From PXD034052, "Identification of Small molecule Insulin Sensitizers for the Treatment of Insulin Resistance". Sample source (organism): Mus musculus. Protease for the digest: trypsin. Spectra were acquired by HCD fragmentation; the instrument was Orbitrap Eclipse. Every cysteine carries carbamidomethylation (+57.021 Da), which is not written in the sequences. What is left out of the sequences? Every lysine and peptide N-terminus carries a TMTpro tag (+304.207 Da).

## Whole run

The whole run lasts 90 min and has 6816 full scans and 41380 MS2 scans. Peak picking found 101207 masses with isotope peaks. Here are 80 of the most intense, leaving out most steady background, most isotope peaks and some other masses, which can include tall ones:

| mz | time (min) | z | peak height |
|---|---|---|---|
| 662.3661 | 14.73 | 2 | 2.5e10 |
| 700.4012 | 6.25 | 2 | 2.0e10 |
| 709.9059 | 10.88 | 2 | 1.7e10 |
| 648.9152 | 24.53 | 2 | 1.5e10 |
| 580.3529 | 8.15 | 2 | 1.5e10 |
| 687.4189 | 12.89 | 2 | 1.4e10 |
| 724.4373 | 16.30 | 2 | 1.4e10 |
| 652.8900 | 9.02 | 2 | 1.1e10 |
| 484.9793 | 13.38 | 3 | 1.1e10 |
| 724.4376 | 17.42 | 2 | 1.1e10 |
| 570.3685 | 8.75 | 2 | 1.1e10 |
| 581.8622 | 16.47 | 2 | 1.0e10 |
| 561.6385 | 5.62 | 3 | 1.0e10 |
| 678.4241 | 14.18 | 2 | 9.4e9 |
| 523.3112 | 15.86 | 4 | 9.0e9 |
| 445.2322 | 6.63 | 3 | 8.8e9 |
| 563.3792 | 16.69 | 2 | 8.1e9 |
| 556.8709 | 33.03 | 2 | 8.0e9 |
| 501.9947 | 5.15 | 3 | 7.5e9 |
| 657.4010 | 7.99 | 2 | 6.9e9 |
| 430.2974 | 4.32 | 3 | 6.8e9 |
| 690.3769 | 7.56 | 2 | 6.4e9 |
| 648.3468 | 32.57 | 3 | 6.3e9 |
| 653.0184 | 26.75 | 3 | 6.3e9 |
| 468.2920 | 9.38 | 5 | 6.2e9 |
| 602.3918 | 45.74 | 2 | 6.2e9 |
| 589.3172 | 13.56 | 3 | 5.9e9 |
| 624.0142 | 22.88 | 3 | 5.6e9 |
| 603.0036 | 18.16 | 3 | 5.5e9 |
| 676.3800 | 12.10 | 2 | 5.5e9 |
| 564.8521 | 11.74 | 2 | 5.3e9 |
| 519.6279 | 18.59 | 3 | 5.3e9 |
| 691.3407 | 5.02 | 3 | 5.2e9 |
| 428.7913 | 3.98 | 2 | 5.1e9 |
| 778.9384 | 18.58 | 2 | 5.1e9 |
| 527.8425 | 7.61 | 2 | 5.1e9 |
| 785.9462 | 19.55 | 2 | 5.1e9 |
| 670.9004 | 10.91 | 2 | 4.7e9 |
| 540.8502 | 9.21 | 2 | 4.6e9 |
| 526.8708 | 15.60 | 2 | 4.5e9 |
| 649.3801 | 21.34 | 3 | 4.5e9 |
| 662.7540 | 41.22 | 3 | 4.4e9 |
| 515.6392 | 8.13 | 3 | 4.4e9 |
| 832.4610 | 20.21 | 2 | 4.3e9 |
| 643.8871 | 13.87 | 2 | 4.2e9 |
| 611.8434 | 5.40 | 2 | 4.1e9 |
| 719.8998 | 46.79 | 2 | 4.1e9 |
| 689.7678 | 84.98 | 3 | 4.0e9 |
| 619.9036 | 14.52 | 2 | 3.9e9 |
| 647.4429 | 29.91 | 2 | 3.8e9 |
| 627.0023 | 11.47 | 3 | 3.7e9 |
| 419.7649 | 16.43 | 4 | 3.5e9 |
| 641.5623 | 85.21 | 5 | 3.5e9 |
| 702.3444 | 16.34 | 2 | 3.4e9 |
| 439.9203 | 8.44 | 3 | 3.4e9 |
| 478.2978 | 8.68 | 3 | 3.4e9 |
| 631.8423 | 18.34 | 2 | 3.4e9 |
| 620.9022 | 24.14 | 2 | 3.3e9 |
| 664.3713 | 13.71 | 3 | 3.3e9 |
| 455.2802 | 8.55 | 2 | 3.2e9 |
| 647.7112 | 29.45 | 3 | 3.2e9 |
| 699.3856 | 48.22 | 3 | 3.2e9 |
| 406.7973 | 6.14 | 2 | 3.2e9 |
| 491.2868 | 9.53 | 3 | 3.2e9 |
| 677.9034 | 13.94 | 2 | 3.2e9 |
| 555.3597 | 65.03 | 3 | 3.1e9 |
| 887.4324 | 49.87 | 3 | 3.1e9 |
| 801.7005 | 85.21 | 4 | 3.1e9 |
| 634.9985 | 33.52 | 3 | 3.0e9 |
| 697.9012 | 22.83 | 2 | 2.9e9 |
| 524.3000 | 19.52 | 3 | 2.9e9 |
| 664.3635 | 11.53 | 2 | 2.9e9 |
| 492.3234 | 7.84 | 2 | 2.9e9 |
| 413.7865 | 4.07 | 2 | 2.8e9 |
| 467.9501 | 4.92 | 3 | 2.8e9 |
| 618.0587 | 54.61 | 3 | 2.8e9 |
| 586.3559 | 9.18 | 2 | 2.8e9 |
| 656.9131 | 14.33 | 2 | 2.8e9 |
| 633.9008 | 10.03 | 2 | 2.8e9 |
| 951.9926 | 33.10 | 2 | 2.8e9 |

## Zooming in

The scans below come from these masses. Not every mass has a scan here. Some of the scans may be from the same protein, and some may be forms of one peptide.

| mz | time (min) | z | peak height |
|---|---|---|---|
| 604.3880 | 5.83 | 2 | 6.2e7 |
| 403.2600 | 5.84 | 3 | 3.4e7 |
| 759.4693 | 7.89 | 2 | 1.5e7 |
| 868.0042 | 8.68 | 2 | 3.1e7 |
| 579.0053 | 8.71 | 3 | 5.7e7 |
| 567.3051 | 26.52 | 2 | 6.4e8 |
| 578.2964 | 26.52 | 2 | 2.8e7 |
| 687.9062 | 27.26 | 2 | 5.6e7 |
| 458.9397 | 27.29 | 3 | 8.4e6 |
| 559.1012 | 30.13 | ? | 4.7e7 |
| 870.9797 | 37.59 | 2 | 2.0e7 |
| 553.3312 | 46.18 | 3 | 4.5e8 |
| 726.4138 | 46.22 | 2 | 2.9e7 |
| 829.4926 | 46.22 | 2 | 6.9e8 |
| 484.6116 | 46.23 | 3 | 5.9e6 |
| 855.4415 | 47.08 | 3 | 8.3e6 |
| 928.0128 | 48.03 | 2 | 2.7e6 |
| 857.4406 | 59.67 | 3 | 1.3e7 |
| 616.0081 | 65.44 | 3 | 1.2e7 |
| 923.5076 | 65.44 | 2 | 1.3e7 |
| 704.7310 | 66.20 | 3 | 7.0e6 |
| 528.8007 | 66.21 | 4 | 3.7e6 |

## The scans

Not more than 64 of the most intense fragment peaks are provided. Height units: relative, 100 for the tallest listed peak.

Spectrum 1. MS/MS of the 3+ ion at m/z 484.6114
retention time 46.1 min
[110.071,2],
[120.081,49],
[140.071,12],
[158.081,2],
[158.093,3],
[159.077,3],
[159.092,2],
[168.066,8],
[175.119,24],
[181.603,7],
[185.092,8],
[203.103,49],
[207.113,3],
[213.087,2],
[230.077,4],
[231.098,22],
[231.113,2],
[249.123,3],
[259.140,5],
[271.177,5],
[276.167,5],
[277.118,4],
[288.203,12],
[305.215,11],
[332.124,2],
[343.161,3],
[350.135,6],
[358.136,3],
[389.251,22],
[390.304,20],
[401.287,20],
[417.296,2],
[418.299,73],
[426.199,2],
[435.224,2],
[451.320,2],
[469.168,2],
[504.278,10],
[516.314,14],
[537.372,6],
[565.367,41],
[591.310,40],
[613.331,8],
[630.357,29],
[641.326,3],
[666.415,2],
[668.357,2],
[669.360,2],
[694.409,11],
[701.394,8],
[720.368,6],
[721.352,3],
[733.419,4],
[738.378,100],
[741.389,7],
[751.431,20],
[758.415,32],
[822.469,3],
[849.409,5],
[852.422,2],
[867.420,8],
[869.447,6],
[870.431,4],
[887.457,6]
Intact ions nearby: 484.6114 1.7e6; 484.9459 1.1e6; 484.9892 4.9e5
Labelled peaks:
ion	m/z
immonium F	120.081
y1-NH3	158.093
y1	175.119
internal-ND	230.077
internal-FE-CO	249.123
y2-NH3	271.177
internal-FE	277.118
y2	288.203
whole tag	305.215
internal-NDI	343.161
internal-GAND	358.136
a1	390.304
y3	401.287
b1	418.299
y8-H2O 2+	435.224
y4	516.314
a2	537.372
b2	565.367
y5-NH3	613.331
y5	630.357
a3	666.415
b3	694.409
y6	701.394
b4-H2O	733.419
y7-NH3	741.389
b4	751.431
y7	758.415
b5	822.469
y8-H2O	869.447
y8-NH3	870.431
y8	887.457
Leading candidate: IFEGANDILR
Probability correct: 99%

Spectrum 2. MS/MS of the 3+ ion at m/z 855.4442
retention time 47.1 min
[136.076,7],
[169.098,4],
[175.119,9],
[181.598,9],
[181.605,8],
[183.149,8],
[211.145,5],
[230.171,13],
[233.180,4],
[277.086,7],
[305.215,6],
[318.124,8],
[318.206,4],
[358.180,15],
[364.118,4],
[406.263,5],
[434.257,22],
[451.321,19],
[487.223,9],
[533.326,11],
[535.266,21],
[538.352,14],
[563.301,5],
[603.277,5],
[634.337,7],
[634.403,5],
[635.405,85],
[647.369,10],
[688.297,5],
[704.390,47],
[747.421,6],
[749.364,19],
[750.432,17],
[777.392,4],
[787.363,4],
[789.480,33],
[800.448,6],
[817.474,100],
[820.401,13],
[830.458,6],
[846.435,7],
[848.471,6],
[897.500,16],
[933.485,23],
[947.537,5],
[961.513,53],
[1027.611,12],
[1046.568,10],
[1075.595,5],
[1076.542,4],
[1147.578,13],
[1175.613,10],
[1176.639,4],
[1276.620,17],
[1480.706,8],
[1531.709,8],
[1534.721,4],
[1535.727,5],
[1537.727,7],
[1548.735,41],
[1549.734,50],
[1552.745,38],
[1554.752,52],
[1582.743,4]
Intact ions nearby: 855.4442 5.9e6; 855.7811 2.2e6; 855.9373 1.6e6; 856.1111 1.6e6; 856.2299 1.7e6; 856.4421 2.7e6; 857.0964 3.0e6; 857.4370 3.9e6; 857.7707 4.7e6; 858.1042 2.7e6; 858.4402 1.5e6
Labelled peaks:
ion	m/z
immonium Y	136.076
whole tag	305.215
y3 2+	318.206
internal-PIM(ox)	358.180
internal-M(ox)ES	364.118
a1	406.263
b1	434.257
y1	451.321
internal-PIM(ox)E	487.223
b2	533.326
y2	538.352
y3	635.405
b3	647.369
internal-PIM(ox)ESN	688.297
b4	704.390
y4	750.432
a5	789.480
b5-NH3	800.448
b5	817.474
y5	897.500
b7	1027.611
y10	1537.727
Leading candidate: EVNGLPIM(ox)ESNYFDPSK
Probability correct: 99%

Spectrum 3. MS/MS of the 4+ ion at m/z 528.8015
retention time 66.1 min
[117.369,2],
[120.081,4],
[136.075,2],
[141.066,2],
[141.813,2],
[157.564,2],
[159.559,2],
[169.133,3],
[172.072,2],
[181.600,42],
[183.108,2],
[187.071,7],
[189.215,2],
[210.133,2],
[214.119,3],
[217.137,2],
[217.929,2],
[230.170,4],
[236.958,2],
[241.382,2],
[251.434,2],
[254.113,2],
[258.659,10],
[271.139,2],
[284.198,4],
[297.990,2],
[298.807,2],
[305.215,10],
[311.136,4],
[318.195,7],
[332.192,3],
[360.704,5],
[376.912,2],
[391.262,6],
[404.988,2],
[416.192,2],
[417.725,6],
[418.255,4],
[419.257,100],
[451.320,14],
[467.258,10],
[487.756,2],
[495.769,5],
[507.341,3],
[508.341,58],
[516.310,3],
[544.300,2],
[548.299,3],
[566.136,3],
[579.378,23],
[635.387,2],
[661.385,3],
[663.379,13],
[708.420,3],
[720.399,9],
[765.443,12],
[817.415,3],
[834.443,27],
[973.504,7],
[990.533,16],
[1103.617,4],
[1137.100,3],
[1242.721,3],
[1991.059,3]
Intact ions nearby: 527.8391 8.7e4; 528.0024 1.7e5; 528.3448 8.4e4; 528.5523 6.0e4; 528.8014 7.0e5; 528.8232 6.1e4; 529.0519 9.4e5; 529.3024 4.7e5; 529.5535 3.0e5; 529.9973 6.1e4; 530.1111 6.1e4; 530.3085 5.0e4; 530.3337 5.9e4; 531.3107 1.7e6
Labelled peaks:
ion	m/z
immonium F	120.081
internal-GN	172.072
internal-GE	187.071
internal-NV	214.119
internal-GNV	271.139
internal-GLL	284.198
whole tag	305.215
a1	391.262
internal-PFGN	416.192
b1	419.257
y1	451.320
y2	508.341
b2	516.310
y3	579.378
a3	635.387
b3	663.379
y4	708.420
b4	720.399
y5	765.443
b5-NH3	817.415
b5	834.443
b7-NH3	973.504
b7	990.533
b8	1103.617
Leading candidate: NPFGNVGLLMGEAGK
Probability correct: 99%

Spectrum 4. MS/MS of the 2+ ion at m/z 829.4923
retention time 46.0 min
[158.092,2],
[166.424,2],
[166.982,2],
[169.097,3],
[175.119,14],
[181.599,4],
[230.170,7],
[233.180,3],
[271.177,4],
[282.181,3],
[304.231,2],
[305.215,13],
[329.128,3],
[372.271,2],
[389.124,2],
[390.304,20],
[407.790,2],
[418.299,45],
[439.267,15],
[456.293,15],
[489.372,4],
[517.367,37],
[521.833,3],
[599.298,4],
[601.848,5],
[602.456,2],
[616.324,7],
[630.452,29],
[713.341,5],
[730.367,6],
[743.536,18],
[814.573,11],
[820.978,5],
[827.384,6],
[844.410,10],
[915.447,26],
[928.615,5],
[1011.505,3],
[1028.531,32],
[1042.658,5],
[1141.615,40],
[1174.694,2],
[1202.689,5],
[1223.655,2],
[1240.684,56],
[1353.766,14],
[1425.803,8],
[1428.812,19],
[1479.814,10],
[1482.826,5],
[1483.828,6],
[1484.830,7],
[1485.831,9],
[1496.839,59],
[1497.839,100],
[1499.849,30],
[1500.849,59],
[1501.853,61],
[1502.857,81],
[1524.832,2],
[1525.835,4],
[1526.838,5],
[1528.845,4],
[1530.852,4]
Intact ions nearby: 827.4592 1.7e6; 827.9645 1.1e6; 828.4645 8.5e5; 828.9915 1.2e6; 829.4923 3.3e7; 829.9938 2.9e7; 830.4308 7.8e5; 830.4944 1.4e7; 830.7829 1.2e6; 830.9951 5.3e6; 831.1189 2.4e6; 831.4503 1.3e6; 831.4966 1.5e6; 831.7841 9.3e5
Labelled peaks:
ion	m/z
y1-NH3	158.092
internal-PA	169.097
y1	175.119
y2-NH3	271.177
internal-PAL	282.181
whole tag	305.215
internal-CPA	329.128
internal-NNC	389.124
a1	390.304
b1	418.299
y4-NH3	439.267
y4	456.293
a2	489.372
b2	517.367
y5-NH3	599.298
a3	602.456
y5	616.324
b3	630.452
y6-NH3	713.341
y6	730.367
b4	743.536
b5	814.573
precursor-NH3 2+	820.978
y7-NH3	827.384
y7	844.410
y8	915.447
b6	928.615
y9-NH3	1011.505
y9	1028.531
b7	1042.658
y10	1141.615
a8	1174.694
b8	1202.689
y11-NH3	1223.655
y11	1240.684
Leading candidate: LVILANNCPALR
Probability correct: 99%

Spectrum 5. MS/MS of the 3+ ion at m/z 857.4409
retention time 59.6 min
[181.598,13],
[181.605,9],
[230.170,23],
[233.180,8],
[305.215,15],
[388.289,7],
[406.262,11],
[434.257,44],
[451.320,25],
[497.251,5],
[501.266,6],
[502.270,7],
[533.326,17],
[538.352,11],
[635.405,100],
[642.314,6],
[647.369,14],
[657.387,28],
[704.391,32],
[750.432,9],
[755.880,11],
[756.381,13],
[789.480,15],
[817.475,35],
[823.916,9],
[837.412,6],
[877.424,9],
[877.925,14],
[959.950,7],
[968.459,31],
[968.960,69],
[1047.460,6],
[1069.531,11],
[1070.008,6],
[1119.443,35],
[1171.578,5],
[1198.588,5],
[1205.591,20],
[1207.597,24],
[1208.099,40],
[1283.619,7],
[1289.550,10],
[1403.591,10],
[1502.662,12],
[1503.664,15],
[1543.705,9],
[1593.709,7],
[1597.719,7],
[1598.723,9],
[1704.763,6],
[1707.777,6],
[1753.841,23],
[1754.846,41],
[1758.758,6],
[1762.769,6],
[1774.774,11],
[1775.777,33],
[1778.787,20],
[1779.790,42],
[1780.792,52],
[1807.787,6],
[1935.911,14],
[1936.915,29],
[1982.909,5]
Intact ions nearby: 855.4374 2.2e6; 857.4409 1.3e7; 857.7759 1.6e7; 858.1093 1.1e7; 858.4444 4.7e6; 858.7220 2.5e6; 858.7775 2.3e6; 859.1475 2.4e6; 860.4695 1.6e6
Labelled peaks: no ion series assigned
Leading candidate: unknown

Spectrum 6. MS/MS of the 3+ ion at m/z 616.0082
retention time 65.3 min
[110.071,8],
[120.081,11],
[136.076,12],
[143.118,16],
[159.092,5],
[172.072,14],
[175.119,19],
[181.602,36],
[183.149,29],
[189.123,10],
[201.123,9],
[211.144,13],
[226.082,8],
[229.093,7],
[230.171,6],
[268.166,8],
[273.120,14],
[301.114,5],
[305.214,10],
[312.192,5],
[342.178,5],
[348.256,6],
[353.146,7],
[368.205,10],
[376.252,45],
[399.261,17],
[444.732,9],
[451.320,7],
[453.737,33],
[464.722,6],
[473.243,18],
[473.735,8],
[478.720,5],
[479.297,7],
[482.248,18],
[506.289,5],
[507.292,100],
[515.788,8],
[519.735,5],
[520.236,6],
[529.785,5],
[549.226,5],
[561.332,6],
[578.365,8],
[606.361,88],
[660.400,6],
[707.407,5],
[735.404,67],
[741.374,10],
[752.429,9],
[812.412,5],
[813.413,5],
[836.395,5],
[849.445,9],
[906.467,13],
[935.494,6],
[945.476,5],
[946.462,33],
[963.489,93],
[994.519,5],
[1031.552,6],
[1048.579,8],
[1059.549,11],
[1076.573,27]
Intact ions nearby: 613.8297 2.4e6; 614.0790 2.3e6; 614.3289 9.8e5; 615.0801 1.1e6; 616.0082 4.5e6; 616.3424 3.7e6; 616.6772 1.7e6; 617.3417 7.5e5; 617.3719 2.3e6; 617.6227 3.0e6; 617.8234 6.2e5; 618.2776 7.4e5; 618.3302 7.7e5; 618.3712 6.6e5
Labelled peaks:
ion	m/z
internal-NG	172.072
internal-PL-CO	183.149
y2	189.123
internal-VT	201.123
internal-PL	211.144
internal-NGG	229.093
internal-PLG	268.166
internal-TGN	273.120
internal-ENG	301.114
whole tag	305.214
internal-NGGL	342.178
a1	348.256
b1	376.252
y4	399.261
a2	479.297
b2	507.292
a3	578.365
b3	606.361
a4	707.407
b4	735.404
y8-H2O	752.429
b5	849.445
b6	906.467
a7	935.494
b7-H2O	945.476
b7-NH3	946.462
b7	963.489
a8	1048.579
b8-NH3	1059.549
b8	1076.573
Leading candidate: AMVENGGLVTGNPLGI
Probability correct: 99%

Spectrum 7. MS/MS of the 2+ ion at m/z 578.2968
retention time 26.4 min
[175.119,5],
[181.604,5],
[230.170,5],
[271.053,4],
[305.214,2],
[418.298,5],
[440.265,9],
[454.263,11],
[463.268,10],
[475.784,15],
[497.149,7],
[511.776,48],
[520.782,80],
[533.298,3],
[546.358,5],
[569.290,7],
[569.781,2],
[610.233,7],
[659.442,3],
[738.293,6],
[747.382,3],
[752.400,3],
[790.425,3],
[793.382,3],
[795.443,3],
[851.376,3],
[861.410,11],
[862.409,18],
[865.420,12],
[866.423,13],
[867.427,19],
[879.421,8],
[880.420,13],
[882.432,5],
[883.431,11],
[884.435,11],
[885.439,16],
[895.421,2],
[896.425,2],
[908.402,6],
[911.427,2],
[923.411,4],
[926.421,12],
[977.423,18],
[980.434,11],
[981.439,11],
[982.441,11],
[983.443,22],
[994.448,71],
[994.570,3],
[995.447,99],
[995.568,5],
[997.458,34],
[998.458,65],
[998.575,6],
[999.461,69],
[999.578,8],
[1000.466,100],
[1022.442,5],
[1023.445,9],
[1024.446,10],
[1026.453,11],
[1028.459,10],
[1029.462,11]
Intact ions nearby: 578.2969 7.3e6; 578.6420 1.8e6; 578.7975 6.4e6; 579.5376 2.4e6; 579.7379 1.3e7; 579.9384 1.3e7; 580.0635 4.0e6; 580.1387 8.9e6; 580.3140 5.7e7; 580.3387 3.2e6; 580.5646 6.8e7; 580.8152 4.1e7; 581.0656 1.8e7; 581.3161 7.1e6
Labelled peaks:
ion	m/z
y2	271.053
whole tag	305.214
b1	418.298
y4	497.149
b2	546.358
precursor-H2O 2+	569.290
precursor-NH3 2+	569.781
y5	610.233
b3	659.442
y6	738.293
Leading candidate: IQLPEDD with a sodium ion in place of a proton (+21.982 Da) (unlocalised)
Probability correct: 40%

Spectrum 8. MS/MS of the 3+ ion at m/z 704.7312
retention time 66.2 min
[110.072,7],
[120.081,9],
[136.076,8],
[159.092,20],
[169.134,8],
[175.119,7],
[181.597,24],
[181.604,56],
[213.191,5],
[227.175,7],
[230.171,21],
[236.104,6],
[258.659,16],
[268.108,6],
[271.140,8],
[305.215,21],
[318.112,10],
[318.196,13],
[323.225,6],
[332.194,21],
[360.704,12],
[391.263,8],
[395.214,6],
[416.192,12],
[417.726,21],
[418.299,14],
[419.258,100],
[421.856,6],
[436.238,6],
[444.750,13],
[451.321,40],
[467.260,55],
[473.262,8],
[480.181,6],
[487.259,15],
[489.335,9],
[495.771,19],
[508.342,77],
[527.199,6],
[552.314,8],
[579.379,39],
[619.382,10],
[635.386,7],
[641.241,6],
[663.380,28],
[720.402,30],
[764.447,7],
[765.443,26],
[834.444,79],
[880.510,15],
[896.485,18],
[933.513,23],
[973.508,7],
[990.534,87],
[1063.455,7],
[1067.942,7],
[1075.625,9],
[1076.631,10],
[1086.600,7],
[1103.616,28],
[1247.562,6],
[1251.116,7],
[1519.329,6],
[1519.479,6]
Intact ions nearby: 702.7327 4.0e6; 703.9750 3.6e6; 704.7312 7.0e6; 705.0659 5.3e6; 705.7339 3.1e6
The same neutral mass as scan 3, in a different charge state and at about the same time. Shared peaks include scan 3's b4, b5, b7, b8, y1, y2, y3 and y5.
Labelled peaks:
ion	m/z
immonium F	120.081
internal-LL	227.175
internal-GNV	271.140
whole tag	305.215
internal-MGE	318.112
a1	391.263
internal-PFGN	416.192
b1	419.258
y1	451.321
y2	508.342
y3	579.379
a3	635.386
b3	663.380
b4	720.402
y5	765.443
b5	834.444
y6	896.485
b6	933.513
b7-NH3	973.508
b7	990.534
a8	1075.625
a8 iso1	1076.631
b8-NH3	1086.600
b8	1103.616
Leading candidate: NPFGNVGLLMGEAGK
Probability correct: 99%

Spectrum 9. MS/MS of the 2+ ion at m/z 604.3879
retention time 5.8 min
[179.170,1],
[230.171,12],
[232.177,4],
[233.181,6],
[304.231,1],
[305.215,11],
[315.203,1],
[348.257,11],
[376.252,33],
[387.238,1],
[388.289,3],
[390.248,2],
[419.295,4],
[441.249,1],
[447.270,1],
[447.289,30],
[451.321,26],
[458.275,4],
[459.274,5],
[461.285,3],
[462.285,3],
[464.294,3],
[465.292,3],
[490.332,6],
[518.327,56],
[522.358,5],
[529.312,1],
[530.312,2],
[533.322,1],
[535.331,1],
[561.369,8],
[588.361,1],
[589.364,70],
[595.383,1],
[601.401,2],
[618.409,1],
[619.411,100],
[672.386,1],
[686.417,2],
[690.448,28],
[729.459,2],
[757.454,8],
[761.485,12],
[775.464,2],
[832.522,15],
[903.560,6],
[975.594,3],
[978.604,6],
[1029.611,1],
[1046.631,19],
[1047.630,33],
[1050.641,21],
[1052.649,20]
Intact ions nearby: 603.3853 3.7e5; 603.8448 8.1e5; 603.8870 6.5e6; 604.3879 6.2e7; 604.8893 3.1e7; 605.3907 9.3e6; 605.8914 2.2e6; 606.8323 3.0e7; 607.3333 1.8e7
Labelled peaks:
ion	m/z
whole tag	305.215
a1	348.257
b1	376.252
a2	419.295
b2	447.289
y1	451.321
a3	490.332
b3	518.327
y2	522.358
a4	561.369
b4	589.364
precursor-H2O 2+	595.383
y3-H2O	601.401
y3	619.411
b5	686.417
y4	690.448
a6	729.459
b6	757.454
y5	761.485
y6	832.522
Leading candidate: AAAAPAK
Probability correct: 99%

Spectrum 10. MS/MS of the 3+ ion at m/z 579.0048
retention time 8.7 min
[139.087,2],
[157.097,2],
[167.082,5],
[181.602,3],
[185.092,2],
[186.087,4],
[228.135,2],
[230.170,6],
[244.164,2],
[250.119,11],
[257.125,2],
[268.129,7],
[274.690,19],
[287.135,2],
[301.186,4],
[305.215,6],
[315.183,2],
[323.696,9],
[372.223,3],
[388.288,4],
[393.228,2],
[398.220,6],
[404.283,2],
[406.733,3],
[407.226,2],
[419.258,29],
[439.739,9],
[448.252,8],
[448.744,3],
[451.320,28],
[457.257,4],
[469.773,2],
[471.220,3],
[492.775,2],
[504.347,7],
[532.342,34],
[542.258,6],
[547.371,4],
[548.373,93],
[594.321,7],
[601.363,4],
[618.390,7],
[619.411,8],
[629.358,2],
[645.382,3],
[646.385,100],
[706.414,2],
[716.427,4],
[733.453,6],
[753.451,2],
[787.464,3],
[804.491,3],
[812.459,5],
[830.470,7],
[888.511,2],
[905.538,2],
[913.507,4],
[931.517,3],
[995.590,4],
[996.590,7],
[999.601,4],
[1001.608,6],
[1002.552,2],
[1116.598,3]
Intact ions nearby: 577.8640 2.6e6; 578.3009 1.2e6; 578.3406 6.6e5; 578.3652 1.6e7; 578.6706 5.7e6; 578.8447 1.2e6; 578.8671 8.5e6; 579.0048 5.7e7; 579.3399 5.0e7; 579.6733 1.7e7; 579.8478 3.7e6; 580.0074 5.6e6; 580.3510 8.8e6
Labelled peaks:
ion	m/z
internal-PS-CO	157.097
internal-PS-H2O	167.082
internal-PS	185.092
internal-AN	186.087
internal-IN	228.135
internal-ANA	257.125
y2 2+	274.690
internal-TAN	287.135
whole tag	305.215
b1	419.258
y1	451.320
internal-PSTAN	471.220
a2	504.347
b2	532.342
internal-PSTANA	542.258
y2	548.373
a3	618.390
y3	619.411
b3-NH3	629.358
b3	646.385
y4-NH3	716.427
y4	733.453
y5-NH3	787.464
y5	804.491
b5-H2O	812.459
b5	830.470
y6-NH3	888.511
y6	905.538
b6-H2O	913.507
b6	931.517
b7	1002.552
b8	1116.598
Leading candidate: NINPSTANAPK
Probability correct: 99%

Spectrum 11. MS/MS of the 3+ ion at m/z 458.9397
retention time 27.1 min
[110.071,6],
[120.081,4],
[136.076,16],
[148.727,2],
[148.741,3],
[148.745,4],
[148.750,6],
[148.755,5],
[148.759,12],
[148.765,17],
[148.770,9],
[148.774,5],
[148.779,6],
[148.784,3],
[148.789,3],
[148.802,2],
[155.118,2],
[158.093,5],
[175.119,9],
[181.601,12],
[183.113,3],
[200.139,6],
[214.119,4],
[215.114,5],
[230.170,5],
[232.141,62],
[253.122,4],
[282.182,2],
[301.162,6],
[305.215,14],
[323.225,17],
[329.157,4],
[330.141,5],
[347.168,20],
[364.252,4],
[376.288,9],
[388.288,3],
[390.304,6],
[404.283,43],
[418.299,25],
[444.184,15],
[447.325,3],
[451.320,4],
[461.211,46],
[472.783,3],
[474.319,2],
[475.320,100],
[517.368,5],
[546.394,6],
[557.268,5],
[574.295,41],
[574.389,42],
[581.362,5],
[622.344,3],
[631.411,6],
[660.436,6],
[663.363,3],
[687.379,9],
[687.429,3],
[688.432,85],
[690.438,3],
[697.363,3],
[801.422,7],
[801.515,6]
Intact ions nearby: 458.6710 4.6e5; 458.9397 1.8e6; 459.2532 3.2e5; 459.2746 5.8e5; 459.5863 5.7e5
Labelled peaks:
ion	m/z
y1-NH3	158.093
y1	175.119
internal-VN	214.119
y2-NH3	215.114
y2	232.141
whole tag	305.215
y3-H2O	329.157
y3-NH3	330.141
y3	347.168
a1	376.288
b1	404.283
y4-NH3	444.184
a2	447.325
y4	461.211
b2	475.320
a3	546.394
y5-NH3	557.268
y5	574.295
b3	574.389
a4	660.436
y6	687.379
b4	688.432
y7	801.422
b5	801.515
Leading candidate: VAVNILNN(deam)GR
Probability correct: 99%

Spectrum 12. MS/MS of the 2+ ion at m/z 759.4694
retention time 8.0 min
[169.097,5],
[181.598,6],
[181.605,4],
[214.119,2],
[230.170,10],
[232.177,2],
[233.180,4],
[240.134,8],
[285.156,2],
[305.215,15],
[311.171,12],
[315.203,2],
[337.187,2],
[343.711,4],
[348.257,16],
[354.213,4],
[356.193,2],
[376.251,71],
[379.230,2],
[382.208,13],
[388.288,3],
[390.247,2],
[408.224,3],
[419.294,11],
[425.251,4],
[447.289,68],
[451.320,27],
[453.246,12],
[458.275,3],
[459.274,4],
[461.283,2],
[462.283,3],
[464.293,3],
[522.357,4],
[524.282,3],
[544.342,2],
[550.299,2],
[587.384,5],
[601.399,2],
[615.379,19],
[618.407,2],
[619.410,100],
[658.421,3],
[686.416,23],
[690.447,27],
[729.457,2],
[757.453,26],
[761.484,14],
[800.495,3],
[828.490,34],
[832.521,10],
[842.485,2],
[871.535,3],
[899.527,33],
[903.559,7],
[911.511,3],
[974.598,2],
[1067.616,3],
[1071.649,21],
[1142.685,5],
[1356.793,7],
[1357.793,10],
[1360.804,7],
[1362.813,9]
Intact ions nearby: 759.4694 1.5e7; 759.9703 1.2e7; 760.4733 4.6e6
Relative to scan 9, the neutral mass is about 310.16 Da heavier. Recurring here: scan 9's b1, b2, y1, y2, y3, y4, y5 and y6. Shifted by that mass: scan 9's b3 to 828.490 (b7 here), b4 to 899.527 (b8 here), b6 to 1067.616 (b10 here).
Labelled peaks:
ion	m/z
internal-AP	169.097
internal-AAA	214.119
internal-APA	240.134
internal-AAAA	285.156
whole tag	305.215
internal-APAA	311.171
a1	348.257
b1	376.251
internal-PAAAA	382.208
a2	419.294
b2	447.289
y1	451.320
internal-PAAAAA	453.246
y2	522.357
b3	544.342
a4	587.384
y3-H2O	601.399
b4	615.379
y3	619.410
a5	658.421
b5	686.416
y4	690.447
a6	729.457
b6	757.453
y5	761.484
a7	800.495
b7	828.490
y6	832.521
a8	871.535
b8	899.527
y7	903.559
y8	974.598
b10	1067.616
y9	1071.649
y10	1142.685
Leading candidate: AAPAAAAAPAK
Probability correct: 99%

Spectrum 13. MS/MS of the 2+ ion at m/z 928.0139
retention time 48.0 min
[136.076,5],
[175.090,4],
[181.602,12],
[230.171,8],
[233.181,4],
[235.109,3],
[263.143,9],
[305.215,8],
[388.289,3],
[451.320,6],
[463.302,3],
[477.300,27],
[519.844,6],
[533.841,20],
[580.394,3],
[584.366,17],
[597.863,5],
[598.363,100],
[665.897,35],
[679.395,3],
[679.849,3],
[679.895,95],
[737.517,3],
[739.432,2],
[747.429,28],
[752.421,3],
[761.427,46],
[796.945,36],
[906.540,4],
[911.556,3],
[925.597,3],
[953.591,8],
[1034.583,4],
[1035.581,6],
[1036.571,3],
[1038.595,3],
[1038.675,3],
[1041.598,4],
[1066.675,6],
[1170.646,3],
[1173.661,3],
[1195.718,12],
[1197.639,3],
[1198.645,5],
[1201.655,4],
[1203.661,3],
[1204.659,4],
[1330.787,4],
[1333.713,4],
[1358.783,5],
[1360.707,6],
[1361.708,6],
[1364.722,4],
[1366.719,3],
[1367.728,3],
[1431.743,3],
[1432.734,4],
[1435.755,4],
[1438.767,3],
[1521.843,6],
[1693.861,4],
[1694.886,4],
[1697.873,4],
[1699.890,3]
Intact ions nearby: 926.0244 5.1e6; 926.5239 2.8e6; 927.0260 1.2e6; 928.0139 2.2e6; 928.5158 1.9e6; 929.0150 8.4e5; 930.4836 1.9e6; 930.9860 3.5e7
Labelled peaks:
ion	m/z
immonium Y	136.076
internal-YA	235.109
y2	263.143
whole tag	305.215
b5 2+	598.363
b6 2+	679.895
b1	737.517
b7-H2O 2+	752.421
b7 2+	761.427
b8 2+	796.945
a3	925.597
b3	953.591
a4	1038.675
b4	1066.675
b5	1195.718
a6	1330.787
b6	1358.783
b7	1521.843
Leading candidate: KSEIEYYAML
Probability correct: 99%

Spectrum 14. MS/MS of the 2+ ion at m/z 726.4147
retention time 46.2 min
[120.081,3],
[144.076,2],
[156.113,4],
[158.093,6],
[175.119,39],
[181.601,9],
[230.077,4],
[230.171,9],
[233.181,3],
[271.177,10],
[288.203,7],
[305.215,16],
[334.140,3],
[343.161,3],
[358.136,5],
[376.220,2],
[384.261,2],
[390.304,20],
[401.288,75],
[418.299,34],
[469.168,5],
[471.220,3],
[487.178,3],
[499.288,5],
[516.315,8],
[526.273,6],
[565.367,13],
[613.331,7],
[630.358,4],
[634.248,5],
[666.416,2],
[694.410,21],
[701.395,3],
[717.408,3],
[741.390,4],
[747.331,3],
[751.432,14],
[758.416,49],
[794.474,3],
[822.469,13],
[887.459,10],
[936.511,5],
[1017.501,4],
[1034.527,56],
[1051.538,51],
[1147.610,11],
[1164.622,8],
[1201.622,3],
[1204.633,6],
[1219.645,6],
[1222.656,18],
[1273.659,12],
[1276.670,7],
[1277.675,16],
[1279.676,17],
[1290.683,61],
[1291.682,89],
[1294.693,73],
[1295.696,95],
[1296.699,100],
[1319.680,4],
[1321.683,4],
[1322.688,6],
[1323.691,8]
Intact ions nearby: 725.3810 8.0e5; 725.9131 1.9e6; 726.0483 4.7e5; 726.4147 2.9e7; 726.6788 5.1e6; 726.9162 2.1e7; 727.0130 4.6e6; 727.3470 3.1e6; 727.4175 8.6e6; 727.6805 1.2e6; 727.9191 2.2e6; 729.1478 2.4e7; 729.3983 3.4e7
Same neutral mass as scan 1, in a different charge state and at about the same time. The peaks in common include scan 1's y1, y2, y3, y4, y5, y6, y7 and y8.
Labelled peaks:
ion	m/z
immonium F	120.081
y1-NH3	158.093
y1	175.119
internal-ND	230.077
y2-NH3	271.177
y2	288.203
whole tag	305.215
internal-FEG	334.140
internal-NDI	343.161
internal-GAND	358.136
y3-NH3	384.261
a1	390.304
y3	401.288
b1	418.299
y4-NH3	499.288
y4	516.315
b2	565.367
y5-NH3	613.331
y5	630.358
a3	666.416
b3	694.410
y6	701.395
precursor-H2O 2+	717.408
y7-NH3	741.390
b4	751.432
y7	758.416
a5	794.474
b5	822.469
y8	887.459
b6	936.511
y9-NH3	1017.501
y9	1034.527
b7	1051.538
b8	1164.622
Leading candidate: IFEGANDILR
Probability correct: 99%

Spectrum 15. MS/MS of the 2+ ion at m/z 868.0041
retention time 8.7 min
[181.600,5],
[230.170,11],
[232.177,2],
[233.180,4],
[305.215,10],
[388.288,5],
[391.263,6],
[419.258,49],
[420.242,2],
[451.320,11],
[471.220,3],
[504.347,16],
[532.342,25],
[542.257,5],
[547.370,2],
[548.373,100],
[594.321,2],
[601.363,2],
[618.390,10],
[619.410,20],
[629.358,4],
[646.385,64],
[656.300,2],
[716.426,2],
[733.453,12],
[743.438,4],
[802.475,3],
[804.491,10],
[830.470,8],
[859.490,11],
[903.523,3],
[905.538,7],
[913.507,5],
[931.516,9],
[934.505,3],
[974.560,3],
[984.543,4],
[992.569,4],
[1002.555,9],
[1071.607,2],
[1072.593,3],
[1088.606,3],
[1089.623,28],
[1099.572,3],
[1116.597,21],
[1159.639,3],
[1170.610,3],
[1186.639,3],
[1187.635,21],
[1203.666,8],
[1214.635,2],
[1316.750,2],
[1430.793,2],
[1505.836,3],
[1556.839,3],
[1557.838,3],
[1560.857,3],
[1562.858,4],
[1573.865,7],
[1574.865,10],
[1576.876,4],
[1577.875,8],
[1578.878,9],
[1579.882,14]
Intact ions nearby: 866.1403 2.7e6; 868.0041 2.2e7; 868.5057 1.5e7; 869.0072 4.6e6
The same neutral mass as scan 10, at another charge and at about the same time. Shared peaks include scan 10's b7, b8, y1, y2, y3, y4, y5 and y6.
Labelled peaks:
ion	m/z
whole tag	305.215
a1	391.263
b1	419.258
y1	451.320
internal-PSTAN	471.220
a2	504.347
b2	532.342
internal-PSTANA	542.257
y2	548.373
a3	618.390
y3	619.410
b3-NH3	629.358
b3	646.385
y4-NH3	716.426
y4	733.453
b4	743.438
a5	802.475
y5	804.491
b5	830.470
precursor-NH3 2+	859.490
a6	903.523
y6	905.538
b6-H2O	913.507
b6	931.516
y7-H2O	974.560
b7-H2O	984.543
y7	992.569
b7	1002.555
y8-H2O	1071.607
y8-NH3	1072.593
a8	1088.606
y8	1089.623
b8-NH3	1099.572
b8	1116.597
a9	1159.639
b9-NH3	1170.610
y9-NH3	1186.639
b9	1187.635
y9	1203.666
y10	1316.750
Leading candidate: NINPSTANAPK
Probability correct: 99%

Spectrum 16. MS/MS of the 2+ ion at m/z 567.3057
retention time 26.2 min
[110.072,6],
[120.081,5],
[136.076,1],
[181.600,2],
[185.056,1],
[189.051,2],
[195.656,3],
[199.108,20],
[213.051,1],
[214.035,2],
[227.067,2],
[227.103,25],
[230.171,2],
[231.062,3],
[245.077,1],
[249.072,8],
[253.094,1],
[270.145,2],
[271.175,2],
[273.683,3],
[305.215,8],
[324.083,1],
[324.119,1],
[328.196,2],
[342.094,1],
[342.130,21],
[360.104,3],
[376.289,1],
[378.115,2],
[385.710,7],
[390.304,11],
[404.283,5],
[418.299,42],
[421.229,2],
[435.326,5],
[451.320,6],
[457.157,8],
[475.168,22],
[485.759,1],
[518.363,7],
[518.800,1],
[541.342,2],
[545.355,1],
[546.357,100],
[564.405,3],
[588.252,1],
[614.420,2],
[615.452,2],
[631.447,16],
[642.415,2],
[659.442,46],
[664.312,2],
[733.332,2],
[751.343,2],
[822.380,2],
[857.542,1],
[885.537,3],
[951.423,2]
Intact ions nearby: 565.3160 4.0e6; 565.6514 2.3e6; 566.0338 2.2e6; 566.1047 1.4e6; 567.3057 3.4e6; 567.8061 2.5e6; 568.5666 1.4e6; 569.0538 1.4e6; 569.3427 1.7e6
Labelled peaks:
ion	m/z
internal-PE-CO	199.108
internal-ED-H2O	227.067
internal-PE	227.103
y2-H2O	231.062
internal-ED	245.077
y2	249.072
whole tag	305.215
internal-PED-H2O	324.119
internal-PED	342.130
y3-H2O	360.104
y3	378.115
a1	390.304
b1	418.299
y4-H2O	457.157
y4	475.168
a2	518.363
b2	546.357
y5	588.252
a3	631.447
b3-NH3	642.415
b3	659.442
a5	857.542
b5	885.537
Leading candidate: IQLPEDD
Probability correct: 98%

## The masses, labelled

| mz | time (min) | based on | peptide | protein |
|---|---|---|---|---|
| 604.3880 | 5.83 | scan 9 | AAAAPAK | Rplp0 |
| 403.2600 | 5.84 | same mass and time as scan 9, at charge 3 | AAAAPAK | Rplp0 |
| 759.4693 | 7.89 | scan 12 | AAPAAAAAPAK | Rplp0 |
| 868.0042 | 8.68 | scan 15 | NINPSTANAPK | Yap1 |
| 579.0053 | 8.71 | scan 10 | NINPSTANAPK | Yap1 |
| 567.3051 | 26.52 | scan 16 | IQLPEDD | Ndufb11 |
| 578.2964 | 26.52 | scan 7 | IQLPEDD with a sodium ion in place of a proton (+21.982 Da); the site is not settled (only a guess) | Ndufb11, if the peptide is right |
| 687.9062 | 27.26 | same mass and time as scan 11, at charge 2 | VAVNILNN(deam)GR | Acadvl |
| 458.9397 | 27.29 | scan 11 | VAVNILNN(deam)GR | Acadvl |
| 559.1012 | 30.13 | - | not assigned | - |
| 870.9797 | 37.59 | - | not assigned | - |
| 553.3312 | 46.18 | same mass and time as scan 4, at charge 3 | LVILANNCPALR | Rpl30 |
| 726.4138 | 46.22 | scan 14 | IFEGANDILR | Acadvl |
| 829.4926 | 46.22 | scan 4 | LVILANNCPALR | Rpl30 |
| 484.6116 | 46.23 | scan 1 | IFEGANDILR | Acadvl |
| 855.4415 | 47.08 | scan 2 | EVNGLPIM(ox)ESNYFDPSK | Ndufb11 |
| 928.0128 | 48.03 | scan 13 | KSEIEYYAML | Rpl30 |
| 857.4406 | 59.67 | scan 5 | not assigned | - |
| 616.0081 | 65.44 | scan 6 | AMVENGGLVTGNPLGI | Acadvl |
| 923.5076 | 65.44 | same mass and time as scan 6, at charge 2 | AMVENGGLVTGNPLGI | Acadvl |
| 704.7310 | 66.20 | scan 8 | NPFGNVGLLMGEAGK | Acadvl |
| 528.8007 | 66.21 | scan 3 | NPFGNVGLLMGEAGK | Acadvl |

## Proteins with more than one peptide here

- Scans 1, 3, 6, 8, 11 and 14: 4 peptides of Very long-chain specific acyl-CoA dehydrogenase, mitochondrial (Acadvl, P50544). These scans cover residues 333-342, 461-470, 494-508 and 641-656 of its 656 residues.
- Scans 2 and 16: 2 peptides of NADH dehydrogenase [ubiquinone] 1 beta subcomplex subunit 11, mitochondrial (Ndufb11, O09111). These scans cover residues 128-151 of its 151 residues. Scan 7 may belong here too.
- Scans 4 and 13: 2 peptides of Large ribosomal subunit protein eL30 (Rpl30, P62889). These scans cover residues 45-66 of its 115 residues.
- Scans 9 and 12: 2 peptides of Large ribosomal subunit protein uL10 (Rplp0, P14869). These scans cover residues 287-297 of its 317 residues.